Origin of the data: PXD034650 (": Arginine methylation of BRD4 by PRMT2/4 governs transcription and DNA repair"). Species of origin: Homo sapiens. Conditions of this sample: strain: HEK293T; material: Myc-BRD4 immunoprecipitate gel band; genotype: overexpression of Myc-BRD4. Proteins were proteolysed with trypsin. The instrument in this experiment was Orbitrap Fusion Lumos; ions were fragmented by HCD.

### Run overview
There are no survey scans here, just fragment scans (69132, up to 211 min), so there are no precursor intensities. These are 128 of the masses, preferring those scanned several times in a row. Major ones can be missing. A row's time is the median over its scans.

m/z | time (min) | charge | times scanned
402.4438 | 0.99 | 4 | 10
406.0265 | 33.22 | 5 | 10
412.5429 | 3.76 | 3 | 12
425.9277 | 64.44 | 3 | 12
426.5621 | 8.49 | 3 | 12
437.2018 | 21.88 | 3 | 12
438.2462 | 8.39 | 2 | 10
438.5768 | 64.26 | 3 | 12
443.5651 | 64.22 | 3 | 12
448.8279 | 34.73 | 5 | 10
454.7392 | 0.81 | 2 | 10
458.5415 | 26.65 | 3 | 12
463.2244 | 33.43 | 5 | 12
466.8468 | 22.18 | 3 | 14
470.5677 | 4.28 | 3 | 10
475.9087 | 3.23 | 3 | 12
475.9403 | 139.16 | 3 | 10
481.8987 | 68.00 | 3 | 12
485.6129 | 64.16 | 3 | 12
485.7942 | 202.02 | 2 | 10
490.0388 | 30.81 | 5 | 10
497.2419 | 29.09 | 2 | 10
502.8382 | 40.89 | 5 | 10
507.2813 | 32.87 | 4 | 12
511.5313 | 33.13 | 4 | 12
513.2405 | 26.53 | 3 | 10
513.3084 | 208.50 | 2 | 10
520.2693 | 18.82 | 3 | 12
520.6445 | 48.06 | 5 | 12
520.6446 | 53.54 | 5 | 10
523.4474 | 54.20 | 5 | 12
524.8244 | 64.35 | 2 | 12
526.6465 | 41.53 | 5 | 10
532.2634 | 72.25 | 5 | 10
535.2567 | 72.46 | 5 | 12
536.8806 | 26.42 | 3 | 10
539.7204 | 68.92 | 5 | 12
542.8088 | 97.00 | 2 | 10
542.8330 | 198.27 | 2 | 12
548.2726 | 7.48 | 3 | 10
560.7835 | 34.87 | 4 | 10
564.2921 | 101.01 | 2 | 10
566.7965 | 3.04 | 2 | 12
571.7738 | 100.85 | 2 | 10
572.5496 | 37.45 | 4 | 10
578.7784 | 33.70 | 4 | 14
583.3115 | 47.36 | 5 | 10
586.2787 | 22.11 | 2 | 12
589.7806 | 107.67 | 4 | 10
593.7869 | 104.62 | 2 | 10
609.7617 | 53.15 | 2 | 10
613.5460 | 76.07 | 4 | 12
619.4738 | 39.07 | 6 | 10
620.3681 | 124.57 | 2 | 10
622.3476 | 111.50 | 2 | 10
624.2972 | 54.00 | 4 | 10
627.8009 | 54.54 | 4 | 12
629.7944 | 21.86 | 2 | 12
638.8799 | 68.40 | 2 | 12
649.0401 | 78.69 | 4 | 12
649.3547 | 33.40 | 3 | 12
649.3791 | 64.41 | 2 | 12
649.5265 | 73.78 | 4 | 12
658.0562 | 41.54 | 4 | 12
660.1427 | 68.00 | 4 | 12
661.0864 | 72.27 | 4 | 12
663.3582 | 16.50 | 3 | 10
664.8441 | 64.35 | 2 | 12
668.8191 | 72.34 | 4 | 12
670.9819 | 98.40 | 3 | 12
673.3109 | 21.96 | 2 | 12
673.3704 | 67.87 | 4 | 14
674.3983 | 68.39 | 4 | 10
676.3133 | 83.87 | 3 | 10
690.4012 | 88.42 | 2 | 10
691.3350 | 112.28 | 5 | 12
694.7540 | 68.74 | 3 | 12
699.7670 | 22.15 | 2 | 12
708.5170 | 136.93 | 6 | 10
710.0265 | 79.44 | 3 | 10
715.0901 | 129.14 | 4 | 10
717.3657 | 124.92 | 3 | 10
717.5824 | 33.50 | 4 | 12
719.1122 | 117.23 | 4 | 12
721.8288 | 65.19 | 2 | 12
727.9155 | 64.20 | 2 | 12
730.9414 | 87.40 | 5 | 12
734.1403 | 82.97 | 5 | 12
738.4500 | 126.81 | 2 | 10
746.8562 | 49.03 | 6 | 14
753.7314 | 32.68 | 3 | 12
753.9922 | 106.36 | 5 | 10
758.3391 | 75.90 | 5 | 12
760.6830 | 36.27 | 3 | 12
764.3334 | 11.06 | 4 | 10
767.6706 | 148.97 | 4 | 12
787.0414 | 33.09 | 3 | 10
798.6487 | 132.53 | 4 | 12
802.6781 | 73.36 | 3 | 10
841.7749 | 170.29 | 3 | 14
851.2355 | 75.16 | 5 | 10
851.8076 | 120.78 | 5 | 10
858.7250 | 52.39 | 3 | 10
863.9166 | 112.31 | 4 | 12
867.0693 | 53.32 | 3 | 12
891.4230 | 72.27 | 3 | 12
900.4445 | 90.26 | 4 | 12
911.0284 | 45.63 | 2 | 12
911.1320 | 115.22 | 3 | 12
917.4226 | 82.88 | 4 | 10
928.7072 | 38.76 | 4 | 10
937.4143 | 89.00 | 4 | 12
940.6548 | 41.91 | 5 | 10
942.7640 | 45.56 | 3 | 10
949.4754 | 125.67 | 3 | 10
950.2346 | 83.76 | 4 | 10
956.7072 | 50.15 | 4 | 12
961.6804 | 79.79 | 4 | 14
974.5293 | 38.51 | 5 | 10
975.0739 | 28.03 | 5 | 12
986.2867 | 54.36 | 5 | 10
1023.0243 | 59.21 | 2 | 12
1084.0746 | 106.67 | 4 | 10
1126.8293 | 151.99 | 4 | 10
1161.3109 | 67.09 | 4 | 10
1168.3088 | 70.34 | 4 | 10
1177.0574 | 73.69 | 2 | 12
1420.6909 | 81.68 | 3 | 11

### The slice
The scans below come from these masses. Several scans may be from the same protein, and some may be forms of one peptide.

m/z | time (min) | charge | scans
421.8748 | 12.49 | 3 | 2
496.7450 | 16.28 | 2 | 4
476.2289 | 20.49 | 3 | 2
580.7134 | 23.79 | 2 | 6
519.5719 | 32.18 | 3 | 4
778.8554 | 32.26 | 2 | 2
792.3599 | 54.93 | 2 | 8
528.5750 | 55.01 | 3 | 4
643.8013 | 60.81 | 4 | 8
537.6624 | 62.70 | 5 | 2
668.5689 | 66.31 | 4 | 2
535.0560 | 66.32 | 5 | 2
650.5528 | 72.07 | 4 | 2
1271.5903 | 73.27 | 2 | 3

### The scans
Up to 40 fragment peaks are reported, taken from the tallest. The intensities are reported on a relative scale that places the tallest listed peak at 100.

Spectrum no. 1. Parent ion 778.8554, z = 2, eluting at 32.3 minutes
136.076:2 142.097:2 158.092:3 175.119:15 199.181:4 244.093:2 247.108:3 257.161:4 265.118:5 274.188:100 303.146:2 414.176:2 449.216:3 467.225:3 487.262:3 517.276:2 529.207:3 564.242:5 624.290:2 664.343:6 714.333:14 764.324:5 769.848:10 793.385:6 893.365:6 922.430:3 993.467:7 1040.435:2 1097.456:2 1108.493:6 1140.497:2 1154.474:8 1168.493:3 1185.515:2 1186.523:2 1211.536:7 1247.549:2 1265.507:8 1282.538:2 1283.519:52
Proposed sequence: EYRDAQ[+0.9840]EFGADVR
Match confidence: high, 99%
Protein: Bromodomain-containing protein 4 (BRD4, O60885)
Fragment assignments: 274.188 y2 | 1283.519 b11 | 175.119 y1 | 714.333 y12^2+ | 769.848 precursor-18^2+ | 1265.507 b11-18 | 993.467 y9 | 1108.493 y10 | 893.365 b7 | 664.343 y6 | 793.385 y7 | 564.242 b4 | 764.324 b6 | 265.118 a2 | 257.161 y2-17 | 922.430 y8 | 449.216 b3 | 1168.493 b10 | 158.092 y1-17 | 136.076 imm Y | 517.276 y5 | 1140.497 a10 | 1097.456 b9 | 244.093 internal GAD | 624.290 y11-17^2+ | 1040.435 b8

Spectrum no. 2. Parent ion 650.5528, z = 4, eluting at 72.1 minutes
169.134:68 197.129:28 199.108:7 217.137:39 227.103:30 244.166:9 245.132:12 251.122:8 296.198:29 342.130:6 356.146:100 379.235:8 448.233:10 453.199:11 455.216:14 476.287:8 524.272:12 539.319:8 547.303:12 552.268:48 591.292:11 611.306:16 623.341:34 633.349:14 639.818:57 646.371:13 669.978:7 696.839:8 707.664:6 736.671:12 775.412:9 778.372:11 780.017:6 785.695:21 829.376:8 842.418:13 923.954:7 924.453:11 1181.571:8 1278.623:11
Proposed sequence: LMFSNC[+57.0215]YKYNPPDH[+57.0215]EVVAMAR
Match confidence: low, 40%
Next best: LMFSNC[+57.0215]YKYNPPD[+57.0215]HEVVAMAR (very low, 30%)
These differ only in where the modification sits.
Protein: Bromodomain-containing protein 4 (BRD4, O60885) (or a close relative), if the peptide is right
Fragment assignments for the first candidate: 639.818 y11^2+ | 217.137 a2 | 785.695 y19^3+ | 646.371 y6 | 842.418 y14^2+ | 547.303 y5 | 245.132 b2 | 736.671 y18^3+ | 1278.623 y11 | 778.372 y13^2+ | 591.292 y10^2+ | 924.453 y15^2+ 13C | 448.233 y4 | 775.412 y7 | 1181.571 y10 | 829.376 y20^3+ | 696.839 y12^2+ | 923.954 y15^2+ | 707.664 y17^3+

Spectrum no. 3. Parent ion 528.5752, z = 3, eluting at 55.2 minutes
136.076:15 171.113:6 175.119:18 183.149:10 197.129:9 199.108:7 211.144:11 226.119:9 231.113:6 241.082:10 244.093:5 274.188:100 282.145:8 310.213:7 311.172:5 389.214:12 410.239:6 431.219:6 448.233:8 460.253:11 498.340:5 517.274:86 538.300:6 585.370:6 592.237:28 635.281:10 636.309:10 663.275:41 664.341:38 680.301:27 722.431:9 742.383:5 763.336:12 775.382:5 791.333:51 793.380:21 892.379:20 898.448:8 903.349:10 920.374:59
Relative to scan 1, the neutral mass is about 27.01 Da heavier. The peaks in common include scan 1's y1, y2, y5, y6 and y7. Moved by the same mass: that scan's b6 to 791.333, b7 to 920.374.
Proposed sequence: [+27.9949]-EYRDAQEFGADVR
Match confidence: medium, 80%
Protein: Bromodomain-containing protein 4 (BRD4, O60885), if the peptide is right
Fragment assignments: 274.188 y2 | 517.274 y5 | 920.374 b7 | 791.333 b6 | 663.275 b5 | 664.341 y6 | 592.237 b4 | 793.380 y7 | 892.379 a7 | 175.119 y1 | 136.076 imm Y | 763.336 a6 | 389.214 y3 | 460.253 y4 | 903.349 b7-17 | 635.281 a5 | 244.093 internal GAD

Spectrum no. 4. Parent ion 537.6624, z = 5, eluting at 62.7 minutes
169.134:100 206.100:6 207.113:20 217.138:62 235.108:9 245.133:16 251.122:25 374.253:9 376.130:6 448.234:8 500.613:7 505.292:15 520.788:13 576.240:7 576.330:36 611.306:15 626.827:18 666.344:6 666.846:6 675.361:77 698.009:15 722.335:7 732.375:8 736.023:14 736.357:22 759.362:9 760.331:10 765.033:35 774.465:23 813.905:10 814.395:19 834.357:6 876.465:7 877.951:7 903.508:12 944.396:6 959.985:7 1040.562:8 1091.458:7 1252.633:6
Proposed sequence: LMFSNC[+57.0215]YK[+14.0157]YNPPDHEVVAMARK
Match confidence: high, 99%
Protein: Bromodomain-containing protein 4 (BRD4, O60885) (or a close relative)
Fragment assignments: 217.138 a2 | 576.330 y5 | 765.033 y19^3+ | 774.465 y7 | 736.357 y18^3+ 13C | 207.113 internal FS-28 | 626.827 y11^2+ | 245.133 b2 | 505.292 y4 | 698.009 y17^3+ | 736.023 y18^3+ | 520.788 y9^2+ | 903.508 y8 | 813.905 y14^2+ | 374.253 y3 | 235.108 internal FS | 1040.562 y9 | 732.375 y13^2+ | 576.240 internal PPDHE | 666.846 y12-17^2+ | 666.344 y12-18^2+

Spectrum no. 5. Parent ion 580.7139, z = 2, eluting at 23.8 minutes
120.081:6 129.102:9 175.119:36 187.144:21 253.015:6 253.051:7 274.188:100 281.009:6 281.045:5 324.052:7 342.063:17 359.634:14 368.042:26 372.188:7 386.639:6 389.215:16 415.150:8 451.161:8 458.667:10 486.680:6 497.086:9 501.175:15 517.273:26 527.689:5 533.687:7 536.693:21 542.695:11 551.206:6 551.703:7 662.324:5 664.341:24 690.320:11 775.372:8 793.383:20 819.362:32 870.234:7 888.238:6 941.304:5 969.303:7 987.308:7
Against scan 1, this peptide measures about 396.28 Da lighter. Shared peaks include that scan's y1, y2, y5, y6 and y7. Moved by the same mass: scan 1's b6 to 368.042 (b3 here), b7 to 497.086 (b4 here).
Proposed sequence: DAQEFGADVR + an iron(III) ion in place of three protons (+52.911 Da) (site open)
Match confidence: fairly high, 90%
Protein: Bromodomain-containing protein 4 (BRD4, O60885)
Fragment assignments: 274.188 y2 | 175.119 y1 | 368.042 b3 | 517.273 y5 | 664.341 y6 | 793.383 y7 | 389.215 y3 | 497.086 b4 | 775.372 y7-18 | 372.188 y3-17 | 120.081 imm F

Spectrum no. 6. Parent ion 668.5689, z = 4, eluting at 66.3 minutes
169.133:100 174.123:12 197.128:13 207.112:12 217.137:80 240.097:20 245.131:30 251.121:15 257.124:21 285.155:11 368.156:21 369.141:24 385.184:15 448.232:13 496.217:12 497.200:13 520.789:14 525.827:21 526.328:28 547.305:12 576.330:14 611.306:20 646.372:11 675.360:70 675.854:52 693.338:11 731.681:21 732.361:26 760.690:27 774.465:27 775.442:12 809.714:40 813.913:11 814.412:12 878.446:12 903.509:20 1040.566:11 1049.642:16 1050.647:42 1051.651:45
Compared with scan 4, this peptide measures about 13.03 Da lighter. Shared peaks include scan 4's b2, y5, y7, y8, y9 and y9^2+. Shifted by that mass, divided by the ion's charge: scan 4's y18^3+ to 731.681, y19^3+ to 760.690.
Proposed sequence: LMFSNC[+57.0215]YKYN[+0.9840]PPDHEVVAMARK
Match confidence: medium, 65%
Next best: LMFSN[+0.9840]C[+57.0215]YKYNPPDHEVVAMARK (very low, 15%)
These differ only in where the modification sits.
Protein: Bromodomain-containing protein 4 (BRD4, O60885) (or a close relative), if the peptide is right
Fragment assignments for the first candidate: 217.137 a2 | 675.360 y12^2+ | 809.714 y20^3+ | 245.131 b2 | 774.465 y7 | 760.690 y19^3+ | 731.681 y18^3+ | 903.509 y8 | 576.330 y5 | 520.789 y9^2+ | 878.446 y15^2+ | 1040.566 y9

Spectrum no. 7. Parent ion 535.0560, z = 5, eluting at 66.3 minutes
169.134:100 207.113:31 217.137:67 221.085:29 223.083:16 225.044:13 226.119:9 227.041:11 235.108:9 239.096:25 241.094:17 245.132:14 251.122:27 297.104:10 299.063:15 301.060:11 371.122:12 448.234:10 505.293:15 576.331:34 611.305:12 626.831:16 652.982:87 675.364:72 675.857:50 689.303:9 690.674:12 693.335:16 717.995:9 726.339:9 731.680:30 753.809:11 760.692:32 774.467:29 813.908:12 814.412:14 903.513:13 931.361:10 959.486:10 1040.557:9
Compared with scan 4, this peptide measures about 13.03 Da lighter. The peaks in common include that scan's b2, y4, y5, y7, y8, y9, y11^2+ and y14^2+. Moved by the same mass, divided by the ion's charge: scan 4's y18^3+ to 731.680, y19^3+ to 760.692.
Proposed sequence: LMFSN[+0.9840]C[+57.0215]YKYNPPDHEVVAMARK
Match confidence: fairly high, 90%
Protein: Bromodomain-containing protein 4 (BRD4, O60885) (or a close relative)
Fragment assignments: 217.137 a2 | 576.331 y5 | 760.692 y19^3+ | 731.680 y18^3+ | 774.467 y7 | 693.335 y17^3+ | 626.831 y11^2+ | 505.293 y4 | 245.132 b2 | 814.412 y14^2+ 13C | 903.513 y8 | 813.908 y14^2+ | 959.486 y16^2+ | 1040.557 y9

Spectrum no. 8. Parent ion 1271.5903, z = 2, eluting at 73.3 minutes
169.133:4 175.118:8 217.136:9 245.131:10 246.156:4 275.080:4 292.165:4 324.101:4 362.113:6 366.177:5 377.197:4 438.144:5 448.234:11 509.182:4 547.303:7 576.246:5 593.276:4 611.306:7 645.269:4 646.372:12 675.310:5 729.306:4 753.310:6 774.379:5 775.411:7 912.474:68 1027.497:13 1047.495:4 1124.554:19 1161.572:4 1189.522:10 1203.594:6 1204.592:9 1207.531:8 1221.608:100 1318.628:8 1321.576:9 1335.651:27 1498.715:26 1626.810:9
Proposed sequence: LMFSNC[+57.0215]YKYNPPDHEVVAMAR
Match confidence: high, 99%
Protein: Bromodomain-containing protein 4 (BRD4, O60885) (or a close relative)
Fragment assignments: 1221.608 y11 | 912.474 y8 | 1335.651 y12 | 1498.715 y13 | 1124.554 y10 | 1027.497 y9 | 646.372 y6 | 448.234 y4 | 245.131 b2 | 1189.522 b9-18 | 1321.576 b10 | 1204.592 y11-18 13C | 1626.810 y14 | 217.136 a2 | 1207.531 b9 | 1318.628 y12-17 | 175.118 y1 | 775.411 y7 | 547.303 y5 | 611.306 y11^2+ | 1203.594 y11-18 | 362.113 internal SNC[+57.0215] | 753.310 b6 | 576.246 b5-17 | 438.144 internal NC[+57.0215]Y | 366.177 internal HEV | 675.310 internal PPDHEV | 275.080 internal NC[+57.0215] | 509.182 internal FSNC[+57.0215] | 593.276 b5 | 377.197 y3 | 324.101 internal C[+57.0215]Y | 246.156 y2 | 292.165 internal YK

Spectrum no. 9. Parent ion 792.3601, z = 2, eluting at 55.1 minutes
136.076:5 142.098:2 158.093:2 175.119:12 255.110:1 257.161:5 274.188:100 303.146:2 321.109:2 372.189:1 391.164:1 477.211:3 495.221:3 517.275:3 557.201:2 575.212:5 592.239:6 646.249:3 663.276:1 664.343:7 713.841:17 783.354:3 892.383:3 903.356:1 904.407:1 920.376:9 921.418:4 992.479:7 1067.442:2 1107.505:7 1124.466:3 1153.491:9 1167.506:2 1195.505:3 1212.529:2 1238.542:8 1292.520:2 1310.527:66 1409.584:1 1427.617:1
Against scan 1, this peptide measures about 27.01 Da heavier. Recurring here: scan 1's y1, y2, y5 and y6. Moved by the same mass: scan 1's b7 to 920.376, b8 to 1067.442, b9 to 1124.466, b10 to 1195.505, b11 to 1310.527.
Proposed sequence: [+27.9949]-EYRDAQEFGADVR
Match confidence: fairly high, 85%
Protein: Bromodomain-containing protein 4 (BRD4, O60885)
Fragment assignments: 274.188 y2 | 1310.527 b11 | 713.841 y12^2+ | 175.119 y1 | 920.376 b7 | 992.479 y9 | 1107.505 y10 | 664.343 y6 | 592.239 b4 | 136.076 imm Y | 257.161 y2-17 | 575.212 b4-17 | 646.249 b5-17 | 892.383 a7 | 783.354 precursor-18^2+ | 477.211 b3 | 1195.505 b10 | 517.275 y5 | 1124.466 b9 | 1067.442 b8 | 158.093 y1-17 | 1167.506 a10 | 1292.520 b11-18 | 321.109 b2 | 391.164 internal FGAD | 663.276 b5 | 903.356 b7-17 | 372.189 y3-17

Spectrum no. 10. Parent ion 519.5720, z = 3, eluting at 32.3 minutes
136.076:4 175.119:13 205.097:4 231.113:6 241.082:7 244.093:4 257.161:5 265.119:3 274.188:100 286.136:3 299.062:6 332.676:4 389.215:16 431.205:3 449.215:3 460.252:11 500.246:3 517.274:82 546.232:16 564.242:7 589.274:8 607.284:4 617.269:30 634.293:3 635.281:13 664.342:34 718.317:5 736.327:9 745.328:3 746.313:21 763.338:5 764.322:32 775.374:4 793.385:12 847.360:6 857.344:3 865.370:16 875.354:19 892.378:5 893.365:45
The same neutral mass as scan 1, at another charge and at about the same time. Recurring here: scan 1's b4, b6, b7, y1, y2, y5, y6 and y7.
Proposed sequence: EYRDAQ[+0.9840]EFGADVR
Match confidence: high, 99%
Protein: Bromodomain-containing protein 4 (BRD4, O60885)
Fragment assignments: 274.188 y2 | 517.274 y5 | 893.365 b7 | 664.342 y6 | 764.322 b6 | 617.269 b5-18 | 746.313 b6-18 | 875.354 b7-18 | 546.232 b4-18 | 389.215 y3 | 865.370 a7 | 635.281 b5 | 175.119 y1 | 793.385 y7 | 460.252 y4 | 736.327 a6 | 564.242 b4 | 257.161 y2-17 | 205.097 internal FG | 607.284 a5 | 136.076 imm Y | 244.093 internal GAD | 775.374 y7-18 | 332.676 y6^2+ | 431.205 b3-18 | 449.215 b3 | 265.119 a2 | 500.246 y5-17

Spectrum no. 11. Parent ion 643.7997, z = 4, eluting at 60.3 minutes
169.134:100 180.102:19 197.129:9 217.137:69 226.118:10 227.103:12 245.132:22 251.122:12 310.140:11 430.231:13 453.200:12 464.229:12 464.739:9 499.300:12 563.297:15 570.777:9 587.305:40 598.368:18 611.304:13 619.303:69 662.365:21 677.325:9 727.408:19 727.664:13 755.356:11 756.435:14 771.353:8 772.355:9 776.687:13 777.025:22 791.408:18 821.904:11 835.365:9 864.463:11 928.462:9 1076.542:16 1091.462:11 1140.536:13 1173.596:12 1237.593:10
Relative to scan 4, this peptide measures about 112.11 Da lighter. Recurring here: scan 4's b2. Shifted by that mass, divided by the ion's charge: that scan's y5 to 464.229 (y4 here), y7 to 662.365 (y6 here), y8 to 791.408 (y7 here), y9 to 928.462 (y8 here), y9^2+ to 464.739 (y8^2+ here).
Proposed sequence: LMFSNC[+57.0215]YK[+14.0157]YNPPDHEVVAM[+15.9949]AR
Match confidence: fairly high, 90%
Protein: Bromodomain-containing protein 4 (BRD4, O60885) (or a close relative)
Fragment assignments: 619.303 y11^2+ | 217.137 a2 | 587.305 y11-64^2+ | 245.132 b2 | 777.025 y19^3+ 13C | 662.365 y6 | 727.408 y7-64 | 791.408 y7 | 598.368 y6-64 | 1076.542 y10-64 | 563.297 y5 | 727.664 y18^3+ | 1140.536 y10 | 776.687 y19^3+ | 1173.596 y11-64 | 464.229 y4 | 499.300 y5-64 | 864.463 y8-64 | 310.140 internal PPD | 1237.593 y11 | 570.777 y10^2+ | 677.325 internal PDHEVV | 464.739 y8^2+ | 928.462 y8

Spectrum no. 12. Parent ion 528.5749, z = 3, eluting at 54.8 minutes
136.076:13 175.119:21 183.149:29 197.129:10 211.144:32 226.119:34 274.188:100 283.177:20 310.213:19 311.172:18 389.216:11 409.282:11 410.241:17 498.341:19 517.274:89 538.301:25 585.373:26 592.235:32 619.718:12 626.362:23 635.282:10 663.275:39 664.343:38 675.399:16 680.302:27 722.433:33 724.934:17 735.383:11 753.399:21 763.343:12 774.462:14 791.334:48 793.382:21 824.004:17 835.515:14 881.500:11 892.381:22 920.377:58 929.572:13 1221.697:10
The same neutral mass as scan 9, in a different charge state and at about the same time. Shared peaks include scan 9's b4, b5, b7, y1, y2, y5 and y6.
Proposed sequence: [+27.9949]-EYRDAQEFGADVR
Match confidence: medium, 75%
Protein: Bromodomain-containing protein 4 (BRD4, O60885), if the peptide is right
Fragment assignments: 274.188 y2 | 517.274 y5 | 920.377 b7 | 791.334 b6 | 663.275 b5 | 664.343 y6 | 592.235 b4 | 892.381 a7 | 175.119 y1 | 793.382 y7 | 136.076 imm Y | 763.343 a6 | 389.216 y3 | 635.282 a5

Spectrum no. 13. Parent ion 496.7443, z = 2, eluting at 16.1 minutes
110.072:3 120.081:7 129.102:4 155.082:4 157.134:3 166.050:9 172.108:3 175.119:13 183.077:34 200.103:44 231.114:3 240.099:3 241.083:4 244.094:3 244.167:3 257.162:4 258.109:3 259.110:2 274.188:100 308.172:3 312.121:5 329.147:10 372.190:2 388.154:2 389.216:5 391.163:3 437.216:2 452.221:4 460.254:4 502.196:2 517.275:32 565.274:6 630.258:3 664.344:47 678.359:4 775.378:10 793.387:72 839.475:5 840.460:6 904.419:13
Compared with scan 5, this peptide measures about 167.94 Da lighter. The peaks in common include scan 5's y1, y2, y3, y5, y6 and y7. Shifted by that mass: that scan's b3 to 200.103 (b2 here), b4 to 329.147 (b3 here).
Proposed sequence: AQEFGADVR
Match confidence: high, 99%
Protein: Bromodomain-containing protein 4 (BRD4, O60885)
Fragment assignments: 274.188 y2 | 793.387 y7 | 664.344 y6 | 200.103 b2 | 183.077 b2-17 | 517.275 y5 | 175.119 y1 | 904.419 y8-17 | 329.147 b3 | 775.378 y7-18 | 120.081 imm F | 389.216 y3 | 312.121 b3-17 | 452.221 y8-18^2+ | 257.162 y2-17 | 460.254 y4 | 258.109 internal QE | 172.108 a2 | 244.094 internal GAD | 391.163 internal FGAD | 240.099 internal QE-18 | 372.190 y3-17

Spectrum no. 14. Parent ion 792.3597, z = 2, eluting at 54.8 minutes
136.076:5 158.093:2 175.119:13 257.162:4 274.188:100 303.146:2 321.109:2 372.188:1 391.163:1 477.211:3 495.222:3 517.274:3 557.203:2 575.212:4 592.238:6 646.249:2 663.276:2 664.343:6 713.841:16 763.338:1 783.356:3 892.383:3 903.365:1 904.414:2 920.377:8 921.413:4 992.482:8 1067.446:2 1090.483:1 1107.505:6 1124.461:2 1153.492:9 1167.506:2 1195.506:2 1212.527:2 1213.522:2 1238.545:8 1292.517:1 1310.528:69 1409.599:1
Same precursor as scan 9 and at about the same time. Shared peaks include that scan's b11, y1, y2, y5, y6, y9, y10 and y12^2+.
Proposed sequence: [+27.9949]-EYRDAQEFGADVR
Match confidence: fairly high, 85%
Protein: Bromodomain-containing protein 4 (BRD4, O60885)
Fragment assignments: 274.188 y2 | 1310.528 b11 | 713.841 y12^2+ | 175.119 y1 | 920.377 b7 | 992.482 y9 | 664.343 y6 | 1107.505 y10 | 592.238 b4 | 136.076 imm Y | 575.212 b4-17 | 257.162 y2-17 | 892.383 a7 | 477.211 b3 | 517.274 y5 | 783.356 precursor-18^2+ | 646.249 b5-17 | 1124.461 b9 | 1195.506 b10 | 158.093 y1-17 | 1167.506 a10 | 1067.446 b8 | 321.109 b2 | 663.276 b5 | 904.414 y8-17 | 1090.483 y10-17 | 1409.599 b12 | 391.163 internal FGAD | 372.188 y3-17 | 1292.517 b11-18

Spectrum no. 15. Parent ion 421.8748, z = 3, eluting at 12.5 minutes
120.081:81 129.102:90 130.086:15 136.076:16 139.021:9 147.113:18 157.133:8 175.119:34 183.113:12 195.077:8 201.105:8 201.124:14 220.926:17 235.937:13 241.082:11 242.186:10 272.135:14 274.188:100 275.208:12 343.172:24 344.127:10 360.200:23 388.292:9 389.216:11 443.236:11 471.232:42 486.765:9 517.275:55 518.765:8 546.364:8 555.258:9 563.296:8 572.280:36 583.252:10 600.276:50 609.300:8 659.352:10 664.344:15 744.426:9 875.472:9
Compared with scan 13, this peptide measures about 271.13 Da heavier. Shared peaks include scan 13's y1, y2, y3, y5 and y6. Shifted by that mass: scan 13's b2 to 471.232 (b4 here), b3 to 600.276 (b5 here).
Proposed sequence: RDAQEFGADVR
Match confidence: high, 99%
Protein: Bromodomain-containing protein 4 (BRD4, O60885)
Fragment assignments: 274.188 y2 | 120.081 imm F | 517.275 y5 | 600.276 b5 | 471.232 b4 | 572.280 a5 | 175.119 y1 | 343.172 b3 | 664.344 y6 | 272.135 b2 | 389.216 y3 | 443.236 a4 | 583.252 b5-17

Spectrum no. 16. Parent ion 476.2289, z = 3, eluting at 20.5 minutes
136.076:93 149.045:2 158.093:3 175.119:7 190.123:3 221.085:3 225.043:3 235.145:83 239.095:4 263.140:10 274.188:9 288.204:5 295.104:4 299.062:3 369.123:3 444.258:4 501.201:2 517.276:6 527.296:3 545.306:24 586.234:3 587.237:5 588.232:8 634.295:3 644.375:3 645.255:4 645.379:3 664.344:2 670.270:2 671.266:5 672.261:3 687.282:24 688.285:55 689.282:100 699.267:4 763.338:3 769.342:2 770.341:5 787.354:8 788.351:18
Compared with scan 15, the neutral mass is about 163.06 Da heavier. Recurring here: that scan's y1, y2, y5 and y6. Shifted by that mass: that scan's b4 to 634.295 (b5 here), b5 to 763.338 (b6 here).
Proposed sequence: YRDAQEFGADVR
Match confidence: medium, 75%
Protein: Bromodomain-containing protein 4 (BRD4, O60885), if the peptide is right
Fragment assignments: 136.076 imm Y | 274.188 y2 | 175.119 y1 | 517.276 y5 | 763.338 b6 | 158.093 y1-17 | 634.295 b5 | 664.344 y6

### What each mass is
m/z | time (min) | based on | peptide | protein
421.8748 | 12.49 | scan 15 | RDAQEFGADVR | BRD4
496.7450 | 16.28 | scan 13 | AQEFGADVR | BRD4
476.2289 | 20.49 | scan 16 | YRDAQEFGADVR (uncertain) | BRD4, if the peptide is right
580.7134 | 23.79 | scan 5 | DAQEFGADVR + an iron(III) ion in place of three protons (+52.911 Da) (site open) | BRD4
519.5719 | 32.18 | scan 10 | EYRDAQ[+0.9840]EFGADVR | BRD4
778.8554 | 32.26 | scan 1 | EYRDAQ[+0.9840]EFGADVR | BRD4
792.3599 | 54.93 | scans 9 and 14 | [+27.9949]-EYRDAQEFGADVR | BRD4
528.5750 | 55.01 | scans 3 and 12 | [+27.9949]-EYRDAQEFGADVR (uncertain) | BRD4, if the peptide is right
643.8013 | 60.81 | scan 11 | LMFSNC[+57.0215]YK[+14.0157]YNPPDHEVVAM[+15.9949]AR | BRD4 (or a close relative)
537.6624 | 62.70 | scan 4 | LMFSNC[+57.0215]YK[+14.0157]YNPPDHEVVAMARK | BRD4 (or a close relative)
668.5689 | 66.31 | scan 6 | LMFSNC[+57.0215]YKYN[+0.9840]PPDHEVVAMARK (uncertain) | BRD4 (or a close relative), if the peptide is right
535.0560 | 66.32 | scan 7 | LMFSN[+0.9840]C[+57.0215]YKYNPPDHEVVAMARK | BRD4 (or a close relative)
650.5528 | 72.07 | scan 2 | LMFSNC[+57.0215]YKYNPPDH[+57.0215]EVVAMAR (only a guess) | BRD4 (or a close relative), if the peptide is right
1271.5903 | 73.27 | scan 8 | LMFSNC[+57.0215]YKYNPPDHEVVAMAR | BRD4 (or a close relative)

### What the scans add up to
- Scans 1, 4, 5, 7, 8, 9, 10, 11, 13, 14 and 15: 6 peptides of Bromodomain-containing protein 4 (BRD4, O60885). These scans cover residues 411-445 of its 1362 residues. 2 of the peptides could also come from a close relative. Scans 2, 3, 6, 12 and 16 may belong here too.